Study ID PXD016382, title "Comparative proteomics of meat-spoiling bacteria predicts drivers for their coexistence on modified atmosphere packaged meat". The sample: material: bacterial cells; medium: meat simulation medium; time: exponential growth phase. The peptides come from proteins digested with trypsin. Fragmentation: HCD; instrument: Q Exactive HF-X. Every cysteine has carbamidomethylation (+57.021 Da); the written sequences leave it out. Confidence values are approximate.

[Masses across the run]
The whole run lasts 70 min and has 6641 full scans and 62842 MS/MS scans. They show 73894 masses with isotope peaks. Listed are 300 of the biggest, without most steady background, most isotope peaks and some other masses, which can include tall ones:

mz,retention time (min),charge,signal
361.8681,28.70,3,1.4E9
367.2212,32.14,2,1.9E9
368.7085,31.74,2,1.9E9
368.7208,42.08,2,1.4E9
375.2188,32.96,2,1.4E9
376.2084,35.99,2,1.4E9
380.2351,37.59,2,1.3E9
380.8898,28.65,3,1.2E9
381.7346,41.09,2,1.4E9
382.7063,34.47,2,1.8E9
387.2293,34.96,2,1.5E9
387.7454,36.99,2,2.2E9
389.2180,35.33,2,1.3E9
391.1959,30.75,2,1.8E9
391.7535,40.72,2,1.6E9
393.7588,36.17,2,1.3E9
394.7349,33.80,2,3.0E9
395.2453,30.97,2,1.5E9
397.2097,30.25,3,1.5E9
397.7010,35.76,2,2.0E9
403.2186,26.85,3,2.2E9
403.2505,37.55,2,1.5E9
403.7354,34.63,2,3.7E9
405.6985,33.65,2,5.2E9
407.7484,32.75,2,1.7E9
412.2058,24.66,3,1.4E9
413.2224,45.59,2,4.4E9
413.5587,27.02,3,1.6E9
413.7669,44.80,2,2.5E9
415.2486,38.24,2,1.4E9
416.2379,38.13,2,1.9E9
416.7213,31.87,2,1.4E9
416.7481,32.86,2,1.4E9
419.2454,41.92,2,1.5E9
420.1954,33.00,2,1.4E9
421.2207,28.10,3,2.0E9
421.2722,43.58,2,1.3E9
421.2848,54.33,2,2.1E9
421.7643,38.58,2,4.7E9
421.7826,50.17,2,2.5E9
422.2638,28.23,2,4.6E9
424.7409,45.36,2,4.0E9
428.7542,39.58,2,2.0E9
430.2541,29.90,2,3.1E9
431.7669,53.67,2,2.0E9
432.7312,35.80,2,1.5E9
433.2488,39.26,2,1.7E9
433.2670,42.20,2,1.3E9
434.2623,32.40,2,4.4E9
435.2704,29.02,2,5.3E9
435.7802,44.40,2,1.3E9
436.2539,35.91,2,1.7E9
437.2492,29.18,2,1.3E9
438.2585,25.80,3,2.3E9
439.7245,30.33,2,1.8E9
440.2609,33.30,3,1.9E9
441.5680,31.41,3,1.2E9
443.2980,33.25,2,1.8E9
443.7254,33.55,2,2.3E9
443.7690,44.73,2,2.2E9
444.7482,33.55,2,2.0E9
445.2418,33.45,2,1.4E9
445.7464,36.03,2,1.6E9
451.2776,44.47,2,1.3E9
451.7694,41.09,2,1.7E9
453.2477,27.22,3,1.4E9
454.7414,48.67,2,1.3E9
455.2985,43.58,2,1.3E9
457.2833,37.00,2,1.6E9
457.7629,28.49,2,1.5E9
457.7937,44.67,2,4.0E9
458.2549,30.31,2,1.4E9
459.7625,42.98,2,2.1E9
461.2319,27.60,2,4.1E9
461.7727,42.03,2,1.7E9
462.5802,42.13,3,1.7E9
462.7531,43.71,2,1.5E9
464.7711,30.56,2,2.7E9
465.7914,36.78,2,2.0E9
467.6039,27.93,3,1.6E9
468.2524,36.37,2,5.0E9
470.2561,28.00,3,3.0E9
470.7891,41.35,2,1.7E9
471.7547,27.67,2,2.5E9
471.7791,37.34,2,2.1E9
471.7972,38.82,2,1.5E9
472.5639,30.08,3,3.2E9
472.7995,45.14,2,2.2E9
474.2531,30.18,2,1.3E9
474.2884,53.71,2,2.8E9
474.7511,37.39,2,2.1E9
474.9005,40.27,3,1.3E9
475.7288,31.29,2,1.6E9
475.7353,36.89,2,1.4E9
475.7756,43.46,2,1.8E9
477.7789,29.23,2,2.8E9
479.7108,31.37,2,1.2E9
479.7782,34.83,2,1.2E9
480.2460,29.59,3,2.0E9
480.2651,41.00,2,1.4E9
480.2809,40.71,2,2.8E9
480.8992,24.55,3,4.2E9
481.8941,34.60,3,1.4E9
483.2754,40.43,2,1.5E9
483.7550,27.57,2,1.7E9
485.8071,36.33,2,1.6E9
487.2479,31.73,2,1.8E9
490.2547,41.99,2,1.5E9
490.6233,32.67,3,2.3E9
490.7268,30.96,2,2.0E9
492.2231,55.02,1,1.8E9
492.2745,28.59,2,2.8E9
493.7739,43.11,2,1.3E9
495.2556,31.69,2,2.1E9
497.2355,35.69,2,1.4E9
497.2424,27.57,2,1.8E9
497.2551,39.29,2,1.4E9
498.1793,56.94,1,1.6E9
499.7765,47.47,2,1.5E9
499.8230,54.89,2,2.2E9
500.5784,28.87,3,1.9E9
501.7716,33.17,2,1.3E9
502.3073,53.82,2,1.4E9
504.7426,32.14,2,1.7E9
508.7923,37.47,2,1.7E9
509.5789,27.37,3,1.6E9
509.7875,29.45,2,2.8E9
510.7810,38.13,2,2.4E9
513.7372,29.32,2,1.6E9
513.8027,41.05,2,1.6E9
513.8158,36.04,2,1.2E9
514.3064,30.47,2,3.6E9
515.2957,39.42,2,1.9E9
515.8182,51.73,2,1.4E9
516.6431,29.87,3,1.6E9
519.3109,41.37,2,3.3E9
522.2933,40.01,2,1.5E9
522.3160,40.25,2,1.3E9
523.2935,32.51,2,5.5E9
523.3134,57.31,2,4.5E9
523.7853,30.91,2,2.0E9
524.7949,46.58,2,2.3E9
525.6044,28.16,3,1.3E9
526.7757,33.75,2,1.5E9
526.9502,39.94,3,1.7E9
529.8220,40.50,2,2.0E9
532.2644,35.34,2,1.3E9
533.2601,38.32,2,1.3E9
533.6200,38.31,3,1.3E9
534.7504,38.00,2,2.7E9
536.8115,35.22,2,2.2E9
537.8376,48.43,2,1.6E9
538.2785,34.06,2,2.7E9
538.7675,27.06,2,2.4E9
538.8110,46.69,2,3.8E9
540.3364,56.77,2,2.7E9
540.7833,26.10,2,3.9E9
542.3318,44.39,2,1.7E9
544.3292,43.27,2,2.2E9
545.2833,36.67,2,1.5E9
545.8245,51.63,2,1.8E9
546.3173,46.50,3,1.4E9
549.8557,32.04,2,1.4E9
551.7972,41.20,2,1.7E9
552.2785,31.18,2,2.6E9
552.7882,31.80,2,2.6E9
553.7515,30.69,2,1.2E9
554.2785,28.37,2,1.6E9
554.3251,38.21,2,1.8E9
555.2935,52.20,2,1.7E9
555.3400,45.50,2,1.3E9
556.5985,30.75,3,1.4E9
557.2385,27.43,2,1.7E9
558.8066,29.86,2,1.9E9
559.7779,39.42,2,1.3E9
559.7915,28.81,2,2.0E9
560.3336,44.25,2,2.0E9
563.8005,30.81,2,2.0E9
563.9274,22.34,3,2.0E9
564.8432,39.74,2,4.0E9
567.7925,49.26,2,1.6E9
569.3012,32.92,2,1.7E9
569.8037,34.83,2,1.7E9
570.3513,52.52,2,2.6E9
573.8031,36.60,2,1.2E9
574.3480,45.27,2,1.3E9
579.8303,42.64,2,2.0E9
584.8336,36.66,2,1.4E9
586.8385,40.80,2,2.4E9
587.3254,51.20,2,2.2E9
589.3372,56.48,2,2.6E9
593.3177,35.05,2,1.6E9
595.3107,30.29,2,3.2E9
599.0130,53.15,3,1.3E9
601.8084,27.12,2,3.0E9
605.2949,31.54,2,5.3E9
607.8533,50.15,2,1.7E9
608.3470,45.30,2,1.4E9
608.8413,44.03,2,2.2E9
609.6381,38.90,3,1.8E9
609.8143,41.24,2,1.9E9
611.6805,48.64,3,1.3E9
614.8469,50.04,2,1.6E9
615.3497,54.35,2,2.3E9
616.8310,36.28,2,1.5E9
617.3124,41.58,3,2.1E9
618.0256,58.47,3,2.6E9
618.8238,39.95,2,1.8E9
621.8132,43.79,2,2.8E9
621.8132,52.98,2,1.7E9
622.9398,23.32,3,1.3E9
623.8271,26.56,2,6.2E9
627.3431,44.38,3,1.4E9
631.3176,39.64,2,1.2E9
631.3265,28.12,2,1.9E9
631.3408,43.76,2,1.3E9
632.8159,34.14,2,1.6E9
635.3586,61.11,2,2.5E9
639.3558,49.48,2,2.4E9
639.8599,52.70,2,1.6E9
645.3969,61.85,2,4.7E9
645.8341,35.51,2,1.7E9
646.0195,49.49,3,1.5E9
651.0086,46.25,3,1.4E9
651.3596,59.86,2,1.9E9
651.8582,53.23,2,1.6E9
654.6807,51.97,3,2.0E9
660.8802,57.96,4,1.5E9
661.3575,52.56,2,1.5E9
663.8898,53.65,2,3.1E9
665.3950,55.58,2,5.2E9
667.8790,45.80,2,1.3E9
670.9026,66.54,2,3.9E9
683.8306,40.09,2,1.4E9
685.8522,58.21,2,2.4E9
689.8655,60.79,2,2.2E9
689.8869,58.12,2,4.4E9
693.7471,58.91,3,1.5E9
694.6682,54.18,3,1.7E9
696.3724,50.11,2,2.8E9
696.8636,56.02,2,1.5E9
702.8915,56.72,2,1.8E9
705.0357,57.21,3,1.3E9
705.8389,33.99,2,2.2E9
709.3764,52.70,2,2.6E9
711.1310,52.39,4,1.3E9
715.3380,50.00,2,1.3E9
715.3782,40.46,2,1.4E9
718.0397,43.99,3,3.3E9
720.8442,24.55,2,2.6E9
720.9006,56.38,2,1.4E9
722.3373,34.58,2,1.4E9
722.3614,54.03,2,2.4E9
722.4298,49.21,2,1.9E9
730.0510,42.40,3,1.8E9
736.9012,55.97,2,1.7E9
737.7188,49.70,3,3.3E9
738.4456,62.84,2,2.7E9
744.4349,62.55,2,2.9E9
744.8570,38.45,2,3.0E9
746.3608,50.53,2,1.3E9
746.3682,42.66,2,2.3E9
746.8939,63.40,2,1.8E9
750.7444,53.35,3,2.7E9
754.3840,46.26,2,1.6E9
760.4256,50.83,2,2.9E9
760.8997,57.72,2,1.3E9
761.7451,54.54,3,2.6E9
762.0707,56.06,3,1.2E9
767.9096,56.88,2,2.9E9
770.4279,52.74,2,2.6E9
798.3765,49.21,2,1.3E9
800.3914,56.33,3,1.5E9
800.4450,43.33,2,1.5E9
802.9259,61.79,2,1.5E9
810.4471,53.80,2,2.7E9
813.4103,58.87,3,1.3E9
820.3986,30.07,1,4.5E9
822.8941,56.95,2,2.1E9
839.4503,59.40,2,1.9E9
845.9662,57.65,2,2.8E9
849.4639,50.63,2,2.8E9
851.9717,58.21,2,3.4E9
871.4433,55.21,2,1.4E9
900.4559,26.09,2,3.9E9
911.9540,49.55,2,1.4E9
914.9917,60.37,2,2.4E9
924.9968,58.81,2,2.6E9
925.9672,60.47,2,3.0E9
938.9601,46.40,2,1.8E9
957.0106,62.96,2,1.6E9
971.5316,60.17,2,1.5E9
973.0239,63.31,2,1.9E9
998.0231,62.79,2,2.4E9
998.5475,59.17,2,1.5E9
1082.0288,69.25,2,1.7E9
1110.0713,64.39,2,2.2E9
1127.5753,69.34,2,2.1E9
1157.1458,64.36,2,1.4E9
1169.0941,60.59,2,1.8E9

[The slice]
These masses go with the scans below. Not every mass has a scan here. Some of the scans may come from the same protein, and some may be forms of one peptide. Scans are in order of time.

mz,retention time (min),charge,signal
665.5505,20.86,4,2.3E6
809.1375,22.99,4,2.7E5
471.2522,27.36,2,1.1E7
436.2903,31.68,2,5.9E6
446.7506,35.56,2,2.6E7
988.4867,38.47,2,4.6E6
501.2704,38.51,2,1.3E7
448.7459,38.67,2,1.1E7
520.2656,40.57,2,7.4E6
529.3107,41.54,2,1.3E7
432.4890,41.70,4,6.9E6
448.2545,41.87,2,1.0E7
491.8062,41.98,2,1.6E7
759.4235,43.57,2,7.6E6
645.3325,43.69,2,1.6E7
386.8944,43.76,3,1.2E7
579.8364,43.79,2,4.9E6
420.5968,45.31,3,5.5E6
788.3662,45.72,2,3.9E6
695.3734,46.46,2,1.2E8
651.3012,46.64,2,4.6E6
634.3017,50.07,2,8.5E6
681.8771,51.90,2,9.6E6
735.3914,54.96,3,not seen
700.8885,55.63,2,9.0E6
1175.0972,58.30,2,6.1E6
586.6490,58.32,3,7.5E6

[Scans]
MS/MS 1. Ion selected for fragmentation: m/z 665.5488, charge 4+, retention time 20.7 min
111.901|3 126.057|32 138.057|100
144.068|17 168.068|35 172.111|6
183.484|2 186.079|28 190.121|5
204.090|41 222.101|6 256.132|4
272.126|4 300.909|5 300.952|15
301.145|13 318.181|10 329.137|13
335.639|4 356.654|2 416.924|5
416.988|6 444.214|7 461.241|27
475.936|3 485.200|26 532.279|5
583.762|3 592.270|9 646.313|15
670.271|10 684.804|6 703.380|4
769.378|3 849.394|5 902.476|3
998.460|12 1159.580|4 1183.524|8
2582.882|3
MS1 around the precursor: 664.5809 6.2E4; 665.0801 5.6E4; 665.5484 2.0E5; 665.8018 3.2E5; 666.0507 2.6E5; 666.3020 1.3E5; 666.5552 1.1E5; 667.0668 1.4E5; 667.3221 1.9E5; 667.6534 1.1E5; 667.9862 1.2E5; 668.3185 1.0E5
Potential peptides: unknown

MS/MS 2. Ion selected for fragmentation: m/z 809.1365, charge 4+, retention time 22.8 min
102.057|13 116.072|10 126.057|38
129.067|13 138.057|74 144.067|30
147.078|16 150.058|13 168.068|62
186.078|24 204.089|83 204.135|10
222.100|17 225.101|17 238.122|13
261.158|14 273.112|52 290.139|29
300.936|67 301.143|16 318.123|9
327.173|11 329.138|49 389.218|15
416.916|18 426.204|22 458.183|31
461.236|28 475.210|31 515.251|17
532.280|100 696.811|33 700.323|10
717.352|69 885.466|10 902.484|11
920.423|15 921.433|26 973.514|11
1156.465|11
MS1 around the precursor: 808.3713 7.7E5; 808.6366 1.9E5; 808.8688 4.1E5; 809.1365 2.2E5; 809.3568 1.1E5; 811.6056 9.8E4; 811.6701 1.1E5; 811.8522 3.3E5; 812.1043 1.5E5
Potential peptides: unidentified

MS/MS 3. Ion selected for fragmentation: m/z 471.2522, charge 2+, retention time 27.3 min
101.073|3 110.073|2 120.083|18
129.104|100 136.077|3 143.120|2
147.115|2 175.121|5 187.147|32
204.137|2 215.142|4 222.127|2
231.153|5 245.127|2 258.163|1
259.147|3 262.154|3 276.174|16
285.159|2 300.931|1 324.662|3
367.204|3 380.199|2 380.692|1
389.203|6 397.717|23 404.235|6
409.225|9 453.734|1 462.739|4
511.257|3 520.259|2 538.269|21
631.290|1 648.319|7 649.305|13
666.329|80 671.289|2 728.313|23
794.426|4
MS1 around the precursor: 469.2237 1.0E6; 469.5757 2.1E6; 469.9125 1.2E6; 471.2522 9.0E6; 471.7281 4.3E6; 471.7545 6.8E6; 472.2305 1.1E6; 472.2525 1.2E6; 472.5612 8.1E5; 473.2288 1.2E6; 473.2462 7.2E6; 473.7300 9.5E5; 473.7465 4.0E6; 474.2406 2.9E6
Potential peptides:
#1 FKQEFSR [99%]
Source protein: Cardiolipin synthase (cls, A0AAW9KB43)
Peaks accounted for: y1 = 175.121 | y2 = 262.154 | y3 = 409.225 | y4 = 538.269 | y5 = 666.329 | y6 = 794.426 | y6^2+ = 397.717 | b2 = 276.174 | b3 = 404.235 | y2-NH3 = 245.127 | y4-H2O = 520.259 | y5-H2O = 648.319 | y5-NH3 = 649.305 | y5-H2O^2+ = 324.662 | y6-NH3^2+ = 389.203 | b2-H2O = 258.163 | b2-NH3 = 259.147 | prec-NH3^2+ = 462.739 | imm. Q = 101.073 | imm. F = 120.083

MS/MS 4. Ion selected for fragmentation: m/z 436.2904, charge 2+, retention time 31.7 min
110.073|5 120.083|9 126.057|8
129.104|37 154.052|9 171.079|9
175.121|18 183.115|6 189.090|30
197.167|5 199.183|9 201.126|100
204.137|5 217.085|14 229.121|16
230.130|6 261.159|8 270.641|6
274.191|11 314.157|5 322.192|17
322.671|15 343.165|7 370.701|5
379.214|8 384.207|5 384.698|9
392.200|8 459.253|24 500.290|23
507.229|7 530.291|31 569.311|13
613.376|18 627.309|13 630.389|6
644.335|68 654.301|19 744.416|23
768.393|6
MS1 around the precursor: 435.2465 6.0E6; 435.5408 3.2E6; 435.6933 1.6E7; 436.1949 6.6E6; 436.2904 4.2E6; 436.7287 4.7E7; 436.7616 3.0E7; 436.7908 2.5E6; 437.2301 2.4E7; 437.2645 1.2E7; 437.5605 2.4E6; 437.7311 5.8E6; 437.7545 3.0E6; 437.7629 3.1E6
Potential peptides:
#1 KIVVIDGK [90%]
Source protein: Cardiolipin synthase (cls, A0AAW9KB43)
Peaks accounted for: y2 = 204.137 | y6 = 630.389

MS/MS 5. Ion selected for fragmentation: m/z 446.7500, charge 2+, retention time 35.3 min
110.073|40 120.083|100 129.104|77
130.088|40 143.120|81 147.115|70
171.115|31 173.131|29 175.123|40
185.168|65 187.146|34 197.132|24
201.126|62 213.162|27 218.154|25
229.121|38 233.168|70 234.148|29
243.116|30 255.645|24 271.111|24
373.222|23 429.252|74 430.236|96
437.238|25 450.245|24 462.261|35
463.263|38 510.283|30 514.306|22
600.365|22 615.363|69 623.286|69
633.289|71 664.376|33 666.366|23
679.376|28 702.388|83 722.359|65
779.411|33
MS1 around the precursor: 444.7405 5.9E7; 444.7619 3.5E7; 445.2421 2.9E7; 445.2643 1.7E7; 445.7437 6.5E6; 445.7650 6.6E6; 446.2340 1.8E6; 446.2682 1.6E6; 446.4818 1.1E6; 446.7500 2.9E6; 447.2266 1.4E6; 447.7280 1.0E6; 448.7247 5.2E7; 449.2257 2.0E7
Potential peptides:
#1 IDTIM[+15.9949]VGK [99%]
Source protein: CDP-glycerol glycerophosphotransferase family protein (RAK27_01415, A0AAW9JLN7)
Peaks accounted for: y1 = 147.115 | y4 = 450.245 | y6 = 664.376 | y7 = 779.411 | b2 = 229.121 | y1-H2O = 129.104 | y1-NH3 = 130.088 | a2 = 201.126

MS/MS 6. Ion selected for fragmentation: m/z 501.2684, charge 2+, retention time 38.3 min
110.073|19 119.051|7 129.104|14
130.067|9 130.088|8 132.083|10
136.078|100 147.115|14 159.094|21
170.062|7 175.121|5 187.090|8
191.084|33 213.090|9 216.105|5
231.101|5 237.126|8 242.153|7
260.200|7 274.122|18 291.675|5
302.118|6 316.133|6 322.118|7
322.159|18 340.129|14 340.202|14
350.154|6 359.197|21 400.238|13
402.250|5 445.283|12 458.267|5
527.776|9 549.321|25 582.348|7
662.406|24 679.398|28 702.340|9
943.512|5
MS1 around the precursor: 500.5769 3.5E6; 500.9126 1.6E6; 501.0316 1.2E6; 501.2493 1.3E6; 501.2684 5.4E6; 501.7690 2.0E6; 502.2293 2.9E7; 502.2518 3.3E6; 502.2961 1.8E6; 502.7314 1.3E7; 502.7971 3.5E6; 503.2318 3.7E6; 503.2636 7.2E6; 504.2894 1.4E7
Potential peptides:
#1 DSHLFLNR [99%]
Source protein: CDP-glycerol glycerophosphotransferase family protein (RAK27_01415, A0AAW9JLN7)
Peaks accounted for: y1 = 175.121 | y3 = 402.250 | y4 = 549.321 | y5 = 662.406 | y6^2+ = 400.238 | b3 = 340.129 | b3-H2O = 322.118 | imm. H = 110.073

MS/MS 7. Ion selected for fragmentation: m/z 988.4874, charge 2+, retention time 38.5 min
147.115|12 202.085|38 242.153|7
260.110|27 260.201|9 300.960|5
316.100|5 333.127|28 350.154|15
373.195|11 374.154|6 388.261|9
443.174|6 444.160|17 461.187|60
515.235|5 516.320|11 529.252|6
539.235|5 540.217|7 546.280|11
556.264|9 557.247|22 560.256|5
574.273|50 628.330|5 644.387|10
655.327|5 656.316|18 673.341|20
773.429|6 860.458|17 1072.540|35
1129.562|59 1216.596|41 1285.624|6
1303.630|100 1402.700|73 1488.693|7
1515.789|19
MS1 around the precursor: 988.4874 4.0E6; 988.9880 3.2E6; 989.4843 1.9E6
Potential peptides:
#1 SNMQIVSSGPDSEQQQIK [99%]
Source protein: Cardiolipin synthase (cls, A0AAW9KB43)
Peaks accounted for: y1 = 147.115 | y2 = 260.201 | y3 = 388.261 | y4 = 516.320 | y5 = 644.387 | y6 = 773.429 | y7 = 860.458 | y9 = 1072.540 | y10 = 1129.562 | y11 = 1216.596 | y12 = 1303.630 | y13 = 1402.700 | y14 = 1515.789 | b2 = 202.085 | b3 = 333.127 | b4 = 461.187 | b5 = 574.273 | b6 = 673.341 | y12-H2O = 1285.624 | b3-NH3 = 316.100 | b4-H2O = 443.174 | b4-NH3 = 444.160 | b5-H2O = 556.264 | b5-NH3 = 557.247 | b6-H2O = 655.327 | b6-NH3 = 656.316 | a5 = 546.280 | int. QI = 242.153 | int. MQ = 260.110 | int. MQI = 373.195 | int. NMQ = 374.154

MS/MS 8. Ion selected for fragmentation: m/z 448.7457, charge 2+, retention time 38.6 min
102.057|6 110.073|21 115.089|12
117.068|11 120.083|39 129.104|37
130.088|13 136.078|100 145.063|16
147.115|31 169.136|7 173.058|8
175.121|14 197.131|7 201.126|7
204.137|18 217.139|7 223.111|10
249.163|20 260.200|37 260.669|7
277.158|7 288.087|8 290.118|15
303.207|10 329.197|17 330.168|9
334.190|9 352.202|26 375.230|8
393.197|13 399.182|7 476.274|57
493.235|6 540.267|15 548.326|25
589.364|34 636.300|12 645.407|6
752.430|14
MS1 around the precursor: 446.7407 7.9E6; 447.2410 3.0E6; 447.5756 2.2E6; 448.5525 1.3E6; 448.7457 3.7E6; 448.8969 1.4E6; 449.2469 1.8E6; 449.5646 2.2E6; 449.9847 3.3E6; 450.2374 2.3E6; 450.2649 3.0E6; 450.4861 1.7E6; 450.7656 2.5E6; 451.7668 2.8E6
Potential peptides:
#1 GSYITDIK [99%]
Source protein: CDP-glycerol glycerophosphotransferase family protein (RAK27_01415, A0AAW9JLN7)
Peaks accounted for: y1 = 147.115 | y2 = 260.200 | y3 = 375.230 | y4 = 476.274 | y5 = 589.364 | y6 = 752.430 | b2 = 145.063 | y1-H2O = 129.104 | y1-NH3 = 130.088 | b3-H2O = 290.118 | a2 = 117.068 | int. YI-CO = 249.163 | int. YI = 277.158 | int. ITD = 330.168 | int. YITD = 493.235 | imm. Y = 136.078
Probable second peptide in the scan: TLHPVPCFAM[+15.9949]R, 3+, precursor 448.90. Ions: y1 = 175.121 | b3 = 352.202 | y3 = 393.197 | y4 = 540.267 | b5 = 548.326

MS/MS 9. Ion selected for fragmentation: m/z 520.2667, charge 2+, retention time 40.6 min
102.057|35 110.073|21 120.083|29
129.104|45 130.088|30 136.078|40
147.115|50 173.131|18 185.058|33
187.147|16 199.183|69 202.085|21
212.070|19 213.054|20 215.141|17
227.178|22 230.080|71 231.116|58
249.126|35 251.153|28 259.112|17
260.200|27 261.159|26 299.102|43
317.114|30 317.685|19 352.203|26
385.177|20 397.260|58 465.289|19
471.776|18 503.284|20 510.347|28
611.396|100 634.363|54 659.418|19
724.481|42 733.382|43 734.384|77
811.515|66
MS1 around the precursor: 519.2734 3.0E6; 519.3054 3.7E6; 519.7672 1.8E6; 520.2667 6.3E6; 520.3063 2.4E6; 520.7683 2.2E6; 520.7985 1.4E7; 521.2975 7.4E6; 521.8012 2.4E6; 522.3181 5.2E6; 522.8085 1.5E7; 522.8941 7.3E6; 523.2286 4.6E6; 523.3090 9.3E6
Potential peptides: unassigned

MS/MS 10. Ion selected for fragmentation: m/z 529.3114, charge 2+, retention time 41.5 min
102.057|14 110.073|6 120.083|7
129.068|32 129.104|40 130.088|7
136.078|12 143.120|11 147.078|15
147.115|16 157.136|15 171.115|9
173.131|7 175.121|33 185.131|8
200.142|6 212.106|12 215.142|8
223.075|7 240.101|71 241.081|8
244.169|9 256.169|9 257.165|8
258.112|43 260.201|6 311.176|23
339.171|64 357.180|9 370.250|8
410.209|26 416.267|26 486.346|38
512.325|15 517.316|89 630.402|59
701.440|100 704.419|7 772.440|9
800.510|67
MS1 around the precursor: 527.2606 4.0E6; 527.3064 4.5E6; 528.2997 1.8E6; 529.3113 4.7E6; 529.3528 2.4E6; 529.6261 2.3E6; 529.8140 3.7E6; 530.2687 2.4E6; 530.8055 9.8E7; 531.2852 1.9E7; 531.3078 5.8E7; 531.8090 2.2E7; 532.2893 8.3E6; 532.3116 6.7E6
Potential peptides:
#1 EQVAITGLAR [99%]
Source protein: CDP-glycerol glycerophosphotransferase family protein (RAK27_01415, A0AAW9JLN7)
Peaks accounted for: y1 = 175.121 | y4 = 416.267 | y5 = 517.316 | y6 = 630.402 | y7 = 701.440 | y8 = 800.510 | b2 = 258.112 | b3 = 357.180 | b2-H2O = 240.101 | b3-H2O = 339.171 | b4-H2O = 410.209 | a1 = 102.057 | int. VA-CO = 143.120 | int. AI-CO = 157.136 | int. VA = 171.115 | int. AI = 185.131 | int. IT = 215.142

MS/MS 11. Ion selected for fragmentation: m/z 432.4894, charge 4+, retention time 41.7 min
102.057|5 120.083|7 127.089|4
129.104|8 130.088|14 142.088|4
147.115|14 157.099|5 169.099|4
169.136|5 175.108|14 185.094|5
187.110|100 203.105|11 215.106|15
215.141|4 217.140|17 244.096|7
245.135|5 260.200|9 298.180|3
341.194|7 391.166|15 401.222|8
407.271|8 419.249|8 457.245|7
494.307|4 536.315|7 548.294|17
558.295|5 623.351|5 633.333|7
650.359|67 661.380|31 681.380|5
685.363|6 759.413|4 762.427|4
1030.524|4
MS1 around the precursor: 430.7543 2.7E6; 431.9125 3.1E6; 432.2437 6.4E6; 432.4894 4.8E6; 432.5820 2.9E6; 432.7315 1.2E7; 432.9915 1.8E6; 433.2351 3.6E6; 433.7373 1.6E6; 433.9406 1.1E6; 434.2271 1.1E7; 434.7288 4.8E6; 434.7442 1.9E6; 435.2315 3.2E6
Potential peptides:
#1 IMIPNKPDHPFVYR [90%]
Source protein: Cardiolipin synthase (cls, A0AAW9KB43)
Peaks accounted for: y5 = 681.380 | y5^2+ = 341.194 | y8 = 1030.524 | y11^2+ = 685.363 | y11^3+ = 457.245 | b2 = 245.135 | a2 = 217.140 | imm. F = 120.083
Probable second peptide in the scan: KTQAEIESFIK, 3+, precursor 431.91. Ions: y1 = 147.115 | y2 = 260.200 | y3 = 407.271 | y4 = 494.307 | b5 = 558.295 | y5 = 623.351

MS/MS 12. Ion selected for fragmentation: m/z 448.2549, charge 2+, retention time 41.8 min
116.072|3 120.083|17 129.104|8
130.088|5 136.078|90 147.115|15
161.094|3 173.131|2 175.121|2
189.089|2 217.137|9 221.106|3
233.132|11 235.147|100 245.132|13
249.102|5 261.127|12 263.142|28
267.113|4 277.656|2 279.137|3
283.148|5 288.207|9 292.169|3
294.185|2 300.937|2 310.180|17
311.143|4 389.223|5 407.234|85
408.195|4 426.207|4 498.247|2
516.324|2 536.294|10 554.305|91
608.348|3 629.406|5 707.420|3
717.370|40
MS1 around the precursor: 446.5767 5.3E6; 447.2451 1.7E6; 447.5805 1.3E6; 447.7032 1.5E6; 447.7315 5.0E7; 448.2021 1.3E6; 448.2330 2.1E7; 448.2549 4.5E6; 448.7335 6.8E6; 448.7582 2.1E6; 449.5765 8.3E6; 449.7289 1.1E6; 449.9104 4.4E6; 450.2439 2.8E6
Potential peptides:
#1 STVSNIFK [60%]
Source protein: Dephospho-CoA kinase (coaE, A0AAW9K978), if the peptide is right
Peaks accounted for: y1 = 147.115 | y2 = 294.185 | y5 = 608.348 | y6 = 707.420 | b2 = 189.089 | y1-H2O = 129.104 | y1-NH3 = 130.088 | a2 = 161.094 | imm. F = 120.083

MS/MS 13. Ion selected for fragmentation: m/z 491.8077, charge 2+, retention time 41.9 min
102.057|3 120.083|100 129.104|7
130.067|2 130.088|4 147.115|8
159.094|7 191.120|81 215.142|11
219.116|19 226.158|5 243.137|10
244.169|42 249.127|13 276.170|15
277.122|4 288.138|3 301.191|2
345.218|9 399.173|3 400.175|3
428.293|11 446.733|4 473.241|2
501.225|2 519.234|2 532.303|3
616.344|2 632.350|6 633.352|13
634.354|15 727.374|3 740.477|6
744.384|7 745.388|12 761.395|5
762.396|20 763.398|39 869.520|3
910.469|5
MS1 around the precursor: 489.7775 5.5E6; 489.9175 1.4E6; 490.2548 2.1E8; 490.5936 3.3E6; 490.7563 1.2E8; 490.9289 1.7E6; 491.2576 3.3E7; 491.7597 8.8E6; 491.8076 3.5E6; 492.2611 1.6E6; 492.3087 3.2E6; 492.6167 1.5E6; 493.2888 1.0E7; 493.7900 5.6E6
Potential peptides:
#1 IEAQIPIAK [90%]
Source protein: Dephospho-CoA kinase (coaE, A0AAW9K978)
Peaks accounted for: y1 = 147.115 | y4 = 428.293 | y7 = 740.477 | y8 = 869.520 | b2 = 243.137 | y1-H2O = 129.104 | y1-NH3 = 130.088 | a2 = 215.142 | imm. E = 102.057

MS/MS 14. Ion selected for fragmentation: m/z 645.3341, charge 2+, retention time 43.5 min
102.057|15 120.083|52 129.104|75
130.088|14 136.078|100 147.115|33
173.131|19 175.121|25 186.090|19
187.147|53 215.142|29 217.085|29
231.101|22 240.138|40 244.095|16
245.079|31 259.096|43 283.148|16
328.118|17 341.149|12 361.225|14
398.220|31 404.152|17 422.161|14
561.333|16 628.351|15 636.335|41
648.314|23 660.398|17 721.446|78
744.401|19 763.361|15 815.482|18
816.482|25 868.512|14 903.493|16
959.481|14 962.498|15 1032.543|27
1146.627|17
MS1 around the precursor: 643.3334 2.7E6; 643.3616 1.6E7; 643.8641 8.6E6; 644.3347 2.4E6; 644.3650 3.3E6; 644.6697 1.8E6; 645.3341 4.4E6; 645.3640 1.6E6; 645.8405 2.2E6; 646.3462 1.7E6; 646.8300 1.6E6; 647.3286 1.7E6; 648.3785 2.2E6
Potential peptides:
#1 EEYFPIIHNK [90%]
Source protein: Cardiolipin synthase (cls, A0AAW9KB43)
Peaks accounted for: y1 = 147.115 | y3 = 398.220 | y6 = 721.446 | y6^2+ = 361.225 | y7 = 868.512 | b2 = 259.096 | b3 = 422.161 | y1-H2O = 129.104 | y1-NH3 = 130.088 | b3-H2O = 404.152 | a1 = 102.057 | a2 = 231.101 | prec-H2O^2+ = 636.335 | imm. F = 120.083 | imm. Y = 136.078

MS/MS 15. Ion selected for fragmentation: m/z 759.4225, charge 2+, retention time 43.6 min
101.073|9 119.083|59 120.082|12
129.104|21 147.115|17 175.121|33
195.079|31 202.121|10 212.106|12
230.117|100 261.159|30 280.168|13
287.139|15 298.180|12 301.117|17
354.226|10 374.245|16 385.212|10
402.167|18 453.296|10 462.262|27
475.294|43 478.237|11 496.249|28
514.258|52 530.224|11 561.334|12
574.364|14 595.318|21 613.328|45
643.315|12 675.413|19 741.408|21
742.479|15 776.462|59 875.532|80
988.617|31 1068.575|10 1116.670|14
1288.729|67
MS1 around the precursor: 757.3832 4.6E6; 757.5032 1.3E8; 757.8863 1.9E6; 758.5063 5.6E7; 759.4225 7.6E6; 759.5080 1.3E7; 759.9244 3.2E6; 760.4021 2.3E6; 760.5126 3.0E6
Potential peptides:
#1 TQGDQIVTTVTLNK [99%]
Source protein: CDP-glycerol glycerophosphotransferase family protein (RAK27_01415, A0AAW9JLN7)
Peaks accounted for: y1 = 147.115 | y2 = 261.159 | y3 = 374.245 | y4 = 475.294 | y5 = 574.364 | y6 = 675.413 | y7 = 776.462 | y8 = 875.532 | y9 = 988.617 | y10 = 1116.670 | y12 = 1288.729 | b2 = 230.117 | b3 = 287.139 | b4 = 402.167 | b5 = 530.224 | b6 = 643.315 | y1-H2O = 129.104 | b2-H2O = 212.106 | a2 = 202.121 | int. QGD = 301.117 | imm. Q = 101.073

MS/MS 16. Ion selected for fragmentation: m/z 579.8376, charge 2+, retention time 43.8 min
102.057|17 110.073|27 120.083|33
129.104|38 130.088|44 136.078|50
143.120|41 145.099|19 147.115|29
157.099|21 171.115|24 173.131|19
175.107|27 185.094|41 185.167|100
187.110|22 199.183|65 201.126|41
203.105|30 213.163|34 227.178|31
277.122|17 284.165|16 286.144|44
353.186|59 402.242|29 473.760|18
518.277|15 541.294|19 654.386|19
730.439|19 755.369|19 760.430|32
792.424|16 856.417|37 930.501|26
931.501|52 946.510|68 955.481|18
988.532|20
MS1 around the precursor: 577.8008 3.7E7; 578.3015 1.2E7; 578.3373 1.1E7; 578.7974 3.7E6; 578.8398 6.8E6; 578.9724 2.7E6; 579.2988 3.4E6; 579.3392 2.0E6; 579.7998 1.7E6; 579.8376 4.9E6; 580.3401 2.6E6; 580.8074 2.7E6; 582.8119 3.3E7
Potential peptides:
#1 LVTDVLHYAK [90%]
Source protein: CDP-glycerol glycerophosphotransferase family protein (RAK27_01415, A0AAW9JLN7)
Peaks accounted for: y1 = 147.115 | y4 = 518.277 | y6 = 730.439 | y8 = 946.510 | y8^2+ = 473.760 | b2 = 213.163 | y1-H2O = 129.104 | y1-NH3 = 130.088 | y2-NH3 = 201.126 | a2 = 185.167 | imm. H = 110.073 | imm. Y = 136.078

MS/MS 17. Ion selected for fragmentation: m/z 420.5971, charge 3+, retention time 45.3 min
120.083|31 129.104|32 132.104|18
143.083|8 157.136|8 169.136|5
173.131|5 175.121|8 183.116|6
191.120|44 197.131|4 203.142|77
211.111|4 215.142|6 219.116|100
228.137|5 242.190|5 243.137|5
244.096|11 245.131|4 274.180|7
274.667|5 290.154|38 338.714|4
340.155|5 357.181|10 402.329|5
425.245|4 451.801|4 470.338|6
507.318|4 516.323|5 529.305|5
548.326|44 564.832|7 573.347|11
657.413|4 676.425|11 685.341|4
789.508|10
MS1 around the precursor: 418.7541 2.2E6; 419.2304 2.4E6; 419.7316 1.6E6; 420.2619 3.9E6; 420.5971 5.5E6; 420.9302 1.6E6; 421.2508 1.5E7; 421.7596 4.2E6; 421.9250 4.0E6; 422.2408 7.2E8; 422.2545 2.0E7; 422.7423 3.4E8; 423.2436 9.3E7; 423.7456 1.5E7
Potential peptides:
#1 LNELLKPYIR with an M+1 precursor [99%]
Source protein: Dephospho-CoA kinase (coaE, A0AAW9K978)
Peaks accounted for: y1 = 175.121 | y4 = 548.326 | y4^2+ = 274.667 | y5 = 676.425 | y5^2+ = 338.714 | y6 = 789.508 | y7^2+ = 451.801 | y8^2+ = 516.323 | y9^2+ = 573.347 | b2 = 228.137 | b3 = 357.181 | y8-H2O^2+ = 507.318 | y9-NH3^2+ = 564.832 | b2-NH3 = 211.111 | b3-NH3 = 340.155

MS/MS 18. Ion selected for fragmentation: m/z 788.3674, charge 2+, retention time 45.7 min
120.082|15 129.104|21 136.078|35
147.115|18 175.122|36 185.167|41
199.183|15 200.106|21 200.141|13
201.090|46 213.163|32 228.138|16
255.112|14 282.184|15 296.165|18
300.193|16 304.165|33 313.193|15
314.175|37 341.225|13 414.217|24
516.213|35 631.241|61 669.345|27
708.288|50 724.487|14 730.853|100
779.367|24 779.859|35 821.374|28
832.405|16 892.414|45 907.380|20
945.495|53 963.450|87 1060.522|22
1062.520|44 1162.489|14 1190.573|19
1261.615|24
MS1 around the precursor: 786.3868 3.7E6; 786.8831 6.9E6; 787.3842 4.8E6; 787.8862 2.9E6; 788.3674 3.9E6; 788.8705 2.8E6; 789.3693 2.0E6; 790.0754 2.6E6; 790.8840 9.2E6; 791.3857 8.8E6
Potential peptides:
#1 DREDDIYPYFSR [99%]
Source protein: CDP-glycerol glycerophosphotransferase family protein (RAK27_01415, A0AAW9JLN7)
Peaks accounted for: y1 = 175.122 | y5 = 669.345 | y6 = 832.405 | y7 = 945.495 | y8 = 1060.522 | y11^2+ = 730.853 | b4 = 516.213 | b5 = 631.241 | b7 = 907.380 | b2-NH3 = 255.112 | prec-H2O^2+ = 779.367 | prec-NH3^2+ = 779.859 | imm. F = 120.082 | imm. Y = 136.078

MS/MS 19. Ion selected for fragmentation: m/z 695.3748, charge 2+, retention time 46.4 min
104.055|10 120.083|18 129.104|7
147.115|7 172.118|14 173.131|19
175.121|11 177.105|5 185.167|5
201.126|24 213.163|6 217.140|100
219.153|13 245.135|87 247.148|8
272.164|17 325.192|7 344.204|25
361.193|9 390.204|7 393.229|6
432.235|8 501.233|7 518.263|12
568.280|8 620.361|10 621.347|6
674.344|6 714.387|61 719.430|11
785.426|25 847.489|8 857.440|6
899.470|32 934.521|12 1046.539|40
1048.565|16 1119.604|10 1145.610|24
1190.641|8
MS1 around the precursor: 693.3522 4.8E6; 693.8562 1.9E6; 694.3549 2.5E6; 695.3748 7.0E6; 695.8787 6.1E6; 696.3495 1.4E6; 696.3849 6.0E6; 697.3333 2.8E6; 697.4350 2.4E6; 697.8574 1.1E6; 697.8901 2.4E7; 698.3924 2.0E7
Potential peptides:
#1 MIVFNAPVQQDK [99%]
Source protein: Uncharacterized protein (RAK27_08290, A0AAW9JTQ3)
Peaks accounted for: y1 = 147.115 | y3 = 390.204 | y4 = 518.263 | y6 = 714.387 | y7 = 785.426 | y8 = 899.470 | y9 = 1046.539 | y10 = 1145.610 | b2 = 245.135 | b3 = 344.204 | y1-H2O = 129.104 | y4-NH3 = 501.233 | a2 = 217.140 | int. IV-CO = 185.167 | int. IV = 213.163 | int. VF-CO = 219.153 | int. VF = 247.148 | int. PVQ = 325.192 | int. VFN = 361.193 | int. PVQQD = 568.280 | imm. M = 104.055 | imm. F = 120.083

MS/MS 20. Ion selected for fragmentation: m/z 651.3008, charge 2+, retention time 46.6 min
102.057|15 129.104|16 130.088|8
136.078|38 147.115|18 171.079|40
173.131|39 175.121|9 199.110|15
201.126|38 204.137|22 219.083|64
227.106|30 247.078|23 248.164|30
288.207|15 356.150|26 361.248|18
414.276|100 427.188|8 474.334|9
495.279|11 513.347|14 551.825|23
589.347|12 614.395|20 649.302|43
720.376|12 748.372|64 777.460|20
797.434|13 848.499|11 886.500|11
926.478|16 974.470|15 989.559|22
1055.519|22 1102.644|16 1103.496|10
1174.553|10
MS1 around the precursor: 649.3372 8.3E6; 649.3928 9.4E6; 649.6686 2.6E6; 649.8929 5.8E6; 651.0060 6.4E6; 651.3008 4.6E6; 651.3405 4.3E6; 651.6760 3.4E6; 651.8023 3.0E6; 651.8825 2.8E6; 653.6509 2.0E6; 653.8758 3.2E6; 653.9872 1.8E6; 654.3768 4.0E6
Potential peptides:
#1 DMEECYLLTK [99%]
Source protein: Cardiolipin synthase (cls, A0AAW9KB43)
Peaks accounted for: y1 = 147.115 | y2 = 248.164 | y3 = 361.248 | y4 = 474.334 | y6 = 797.434 | y7 = 926.478 | y8 = 1055.519 | b2 = 247.078 | y1-H2O = 129.104 | y1-NH3 = 130.088 | a2 = 219.083 | imm. E = 102.057 | imm. Y = 136.078
Probable second peptide in the scan: SFREEVPEEAYTVPLGK, 3+, precursor 651.01. Ions: y2 = 204.137 | y4 = 414.276 | y5 = 513.347 | y6 = 614.395 | b5 = 649.302 | b6 = 748.372 | y7 = 777.460 | y8 = 848.499 | b8 = 974.470 | b10 = 1174.553

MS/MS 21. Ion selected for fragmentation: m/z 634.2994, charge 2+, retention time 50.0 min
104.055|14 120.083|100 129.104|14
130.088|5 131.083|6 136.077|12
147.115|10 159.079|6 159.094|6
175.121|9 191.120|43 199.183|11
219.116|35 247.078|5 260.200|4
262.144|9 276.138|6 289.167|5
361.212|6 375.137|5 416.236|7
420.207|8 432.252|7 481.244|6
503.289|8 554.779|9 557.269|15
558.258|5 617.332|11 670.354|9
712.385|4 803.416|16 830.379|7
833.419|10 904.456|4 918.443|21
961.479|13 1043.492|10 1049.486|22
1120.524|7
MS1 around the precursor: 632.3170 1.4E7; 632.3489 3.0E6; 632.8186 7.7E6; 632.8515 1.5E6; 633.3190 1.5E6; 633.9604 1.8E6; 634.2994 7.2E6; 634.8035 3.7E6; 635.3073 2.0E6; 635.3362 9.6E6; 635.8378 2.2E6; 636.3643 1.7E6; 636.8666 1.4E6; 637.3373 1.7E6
Potential peptides:
#1 FAMDWNAAVDK [99%]
Source protein: Cardiolipin synthase (cls, A0AAW9KB43)
Peaks accounted for: y1 = 147.115 | y2 = 262.144 | y3 = 361.212 | y4 = 432.252 | y5 = 503.289 | y6 = 617.332 | y7 = 803.416 | y8 = 918.443 | y9 = 1049.486 | y10 = 1120.524 | b2 = 219.116 | y1-H2O = 129.104 | y1-NH3 = 130.088 | a2 = 191.120 | int. MD = 247.078 | imm. M = 104.055 | imm. F = 120.083 | imm. W = 159.094

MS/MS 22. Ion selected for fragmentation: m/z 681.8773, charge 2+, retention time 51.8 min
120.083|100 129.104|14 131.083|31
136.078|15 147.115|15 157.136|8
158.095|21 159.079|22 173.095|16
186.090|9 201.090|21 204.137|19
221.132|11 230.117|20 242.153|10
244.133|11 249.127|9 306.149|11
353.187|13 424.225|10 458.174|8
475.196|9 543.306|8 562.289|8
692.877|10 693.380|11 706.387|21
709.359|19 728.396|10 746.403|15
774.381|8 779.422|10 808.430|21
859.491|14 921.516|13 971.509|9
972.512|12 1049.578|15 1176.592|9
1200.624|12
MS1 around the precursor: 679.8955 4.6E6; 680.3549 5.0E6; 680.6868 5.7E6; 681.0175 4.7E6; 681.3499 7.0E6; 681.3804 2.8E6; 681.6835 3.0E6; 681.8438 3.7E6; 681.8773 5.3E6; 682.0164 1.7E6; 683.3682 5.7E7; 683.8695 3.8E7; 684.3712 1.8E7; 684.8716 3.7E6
Potential peptides:
#1 EALGAIVFANETK [99%]
Source protein: Dephospho-CoA kinase (coaE, A0AAW9K978)
Peaks accounted for: y1 = 147.115 | y5 = 562.289 | y6 = 709.359 | y7 = 808.430 | y8 = 921.516 | y10 = 1049.578 | b2 = 201.090 | y1-H2O = 129.104 | b4-H2O = 353.187 | b5-H2O = 424.225 | a2 = 173.095 | int. ALG = 242.153 | imm. F = 120.083

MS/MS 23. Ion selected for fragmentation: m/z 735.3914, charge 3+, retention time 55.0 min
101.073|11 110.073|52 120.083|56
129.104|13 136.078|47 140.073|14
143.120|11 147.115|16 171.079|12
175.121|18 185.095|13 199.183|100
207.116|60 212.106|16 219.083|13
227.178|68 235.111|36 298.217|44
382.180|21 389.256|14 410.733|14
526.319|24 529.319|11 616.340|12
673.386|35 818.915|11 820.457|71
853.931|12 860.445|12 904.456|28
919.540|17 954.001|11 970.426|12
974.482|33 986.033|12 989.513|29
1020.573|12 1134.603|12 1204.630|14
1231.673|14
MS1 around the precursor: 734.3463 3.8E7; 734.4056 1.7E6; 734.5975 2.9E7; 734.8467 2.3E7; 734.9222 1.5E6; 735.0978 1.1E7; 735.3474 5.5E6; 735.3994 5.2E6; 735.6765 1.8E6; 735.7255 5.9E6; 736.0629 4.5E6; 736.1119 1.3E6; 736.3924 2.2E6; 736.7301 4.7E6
Potential peptides: no reliable match

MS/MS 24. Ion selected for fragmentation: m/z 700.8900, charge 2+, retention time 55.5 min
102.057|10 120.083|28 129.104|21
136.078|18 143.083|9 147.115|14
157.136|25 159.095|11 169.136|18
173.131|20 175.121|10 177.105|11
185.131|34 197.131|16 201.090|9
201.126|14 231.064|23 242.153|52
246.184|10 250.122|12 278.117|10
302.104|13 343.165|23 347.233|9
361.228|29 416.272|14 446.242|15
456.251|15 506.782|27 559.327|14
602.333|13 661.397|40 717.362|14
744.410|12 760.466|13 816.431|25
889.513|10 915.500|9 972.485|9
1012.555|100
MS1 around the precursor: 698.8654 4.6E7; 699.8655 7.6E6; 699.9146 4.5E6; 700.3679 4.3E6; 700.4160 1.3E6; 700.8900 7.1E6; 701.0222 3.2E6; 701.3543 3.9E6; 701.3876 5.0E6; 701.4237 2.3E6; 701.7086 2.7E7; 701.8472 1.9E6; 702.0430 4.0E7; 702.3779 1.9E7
Potential peptides:
#1 ALGFPVVDADIGAR [99%]
Source protein: Dephospho-CoA kinase (coaE, A0AAW9K978)
Peaks accounted for: y1 = 175.121 | y4 = 416.272 | y6 = 602.333 | y7 = 717.362 | y8 = 816.431 | y9 = 915.500 | y10 = 1012.555 | y10^2+ = 506.782 | b2 = 185.131 | b3 = 242.153 | a2 = 157.136 | int. PV-CO = 169.136 | int. PV = 197.131 | int. DAD = 302.104 | imm. F = 120.083

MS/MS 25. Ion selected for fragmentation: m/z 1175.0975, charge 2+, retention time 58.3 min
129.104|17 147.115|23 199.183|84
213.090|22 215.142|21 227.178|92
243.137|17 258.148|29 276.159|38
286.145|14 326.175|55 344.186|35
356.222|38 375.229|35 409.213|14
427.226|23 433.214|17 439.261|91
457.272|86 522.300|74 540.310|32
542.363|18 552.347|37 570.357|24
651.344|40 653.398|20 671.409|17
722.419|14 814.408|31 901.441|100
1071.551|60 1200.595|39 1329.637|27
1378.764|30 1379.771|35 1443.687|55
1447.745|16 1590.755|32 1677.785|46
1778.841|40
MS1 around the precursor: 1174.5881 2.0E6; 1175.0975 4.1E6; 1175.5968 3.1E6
Potential peptides:
#1 IIETLTSFNEEGISYEFVEK with an M+1 precursor [99%]
Source protein: Uncharacterized protein (RAK27_08290, A0AAW9JTQ3)
Peaks accounted for: y1 = 147.115 | y2 = 276.159 | y3 = 375.229 | y4 = 522.300 | y5 = 651.344 | y6 = 814.408 | y7 = 901.441 | y9 = 1071.551 | y10 = 1200.595 | y11 = 1329.637 | y12 = 1443.687 | y13 = 1590.755 | y14 = 1677.785 | y15 = 1778.841 | b2 = 227.178 | b3 = 356.222 | b4 = 457.272 | b5 = 570.357 | b6 = 671.409 | b13 = 1447.745 | y1-H2O = 129.104 | y2-H2O = 258.148 | b4-H2O = 439.261 | b5-H2O = 552.347 | b6-H2O = 653.398 | a2 = 199.183 | a5 = 542.363 | int. TL = 215.142 | int. IE = 243.137 | int. IET-H2O = 326.175 | int. IET = 344.186

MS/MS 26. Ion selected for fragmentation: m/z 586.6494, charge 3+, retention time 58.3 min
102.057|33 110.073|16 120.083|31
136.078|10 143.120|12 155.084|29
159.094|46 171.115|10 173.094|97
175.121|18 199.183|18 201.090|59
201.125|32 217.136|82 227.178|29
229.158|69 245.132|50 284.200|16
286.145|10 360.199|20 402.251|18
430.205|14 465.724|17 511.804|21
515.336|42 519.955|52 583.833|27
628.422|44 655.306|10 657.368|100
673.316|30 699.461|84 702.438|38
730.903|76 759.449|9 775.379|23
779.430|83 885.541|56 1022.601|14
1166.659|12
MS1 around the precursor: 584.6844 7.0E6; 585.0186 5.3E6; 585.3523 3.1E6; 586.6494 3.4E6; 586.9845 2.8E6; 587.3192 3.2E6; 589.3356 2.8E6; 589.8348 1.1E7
Potential peptides:
#1 AEPFFGSHWAIINLR [99%]
Source protein: Cardiolipin synthase (cls, A0AAW9KB43)
Peaks accounted for: y1 = 175.121 | y3 = 402.251 | y4 = 515.336 | y5 = 628.422 | y6 = 699.461 | y7 = 885.541 | y8 = 1022.601 | y8^2+ = 511.804 | y10 = 1166.659 | y10^2+ = 583.833 | y11^2+ = 657.368 | y12^2+ = 730.903 | y13^2+ = 779.430 | y13^3+ = 519.955 | b2 = 201.090 | a2 = 173.094 | int. II-CO = 199.183 | int. PF-CO = 217.136 | int. II = 227.178 | int. PF = 245.132 | int. PFFGSH = 673.316 | imm. E = 102.057 | imm. H = 110.073 | imm. F = 120.083 | imm. W = 159.094

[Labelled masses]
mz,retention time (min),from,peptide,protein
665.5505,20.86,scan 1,unassigned,-
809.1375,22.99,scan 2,unassigned,-
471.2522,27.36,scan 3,FKQEFSR,cls
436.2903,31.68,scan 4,KIVVIDGK,cls
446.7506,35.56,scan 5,IDTIM[+15.9949]VGK,CDP-glycerol glycerophosphotransferase family protein (A0AAW9JLN7)
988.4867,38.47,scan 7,SNMQIVSSGPDSEQQQIK,cls
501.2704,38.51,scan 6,DSHLFLNR,CDP-glycerol glycerophosphotransferase family protein (A0AAW9JLN7)
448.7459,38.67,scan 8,GSYITDIK,CDP-glycerol glycerophosphotransferase family protein (A0AAW9JLN7)
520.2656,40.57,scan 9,unassigned,-
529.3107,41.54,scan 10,EQVAITGLAR,CDP-glycerol glycerophosphotransferase family protein (A0AAW9JLN7)
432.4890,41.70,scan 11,IMIPNKPDHPFVYR,cls
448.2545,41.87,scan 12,STVSNIFK (uncertain),"coaE, if the peptide is right"
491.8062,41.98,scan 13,IEAQIPIAK,coaE
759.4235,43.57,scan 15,TQGDQIVTTVTLNK,CDP-glycerol glycerophosphotransferase family protein (A0AAW9JLN7)
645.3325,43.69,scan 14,EEYFPIIHNK,cls
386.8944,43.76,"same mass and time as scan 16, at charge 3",LVTDVLHYAK,CDP-glycerol glycerophosphotransferase family protein (A0AAW9JLN7)
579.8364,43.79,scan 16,LVTDVLHYAK,CDP-glycerol glycerophosphotransferase family protein (A0AAW9JLN7)
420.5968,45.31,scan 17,LNELLKPYIR with an M+1 precursor,coaE
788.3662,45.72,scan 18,DREDDIYPYFSR,CDP-glycerol glycerophosphotransferase family protein (A0AAW9JLN7)
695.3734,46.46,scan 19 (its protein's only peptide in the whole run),MIVFNAPVQQDK,Uncharacterized protein (A0AAW9JTQ3) (rests on one peptide)
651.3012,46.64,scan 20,DMEECYLLTK,cls
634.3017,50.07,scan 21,FAMDWNAAVDK,cls
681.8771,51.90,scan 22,EALGAIVFANETK,coaE
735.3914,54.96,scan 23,unassigned,-
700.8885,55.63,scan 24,ALGFPVVDADIGAR,coaE
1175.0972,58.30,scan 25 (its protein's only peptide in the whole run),IIETLTSFNEEGISYEFVEK with an M+1 precursor,Uncharacterized protein (A0AAW9JTQ3) (rests on one peptide)
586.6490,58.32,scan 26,AEPFFGSHWAIINLR,cls

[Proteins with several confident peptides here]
- Scans 3, 4, 7, 11, 14, 20, 21 and 26: 8 peptides of Cardiolipin synthase (cls, A0AAW9KB43). These scans cover residues 202-216, 224-231, 273-283, 290-299, 302-319, 362-375, 449-458 and 470-476 of its 482 residues.
- Scans 5, 6, 8, 10, 15, 16 and 18: 7 peptides of CDP-glycerol glycerophosphotransferase family protein (RAK27_01415, A0AAW9JLN7). These scans cover residues 9-16, 32-45, 138-149, 170-177, 199-206 and 481-500 of its 706 residues.
- Scans 13, 17, 22 and 24: 4 peptides of Dephospho-CoA kinase (coaE, A0AAW9K978). These scans cover residues 24-37, 68-80, 84-93 and 160-168 of its 204 residues. Scan 12 may belong here too.
- Scans 19 and 25: 2 peptides of Uncharacterized protein (RAK27_08290, A0AAW9JTQ3). These scans cover residues 1-32 of its 75 residues.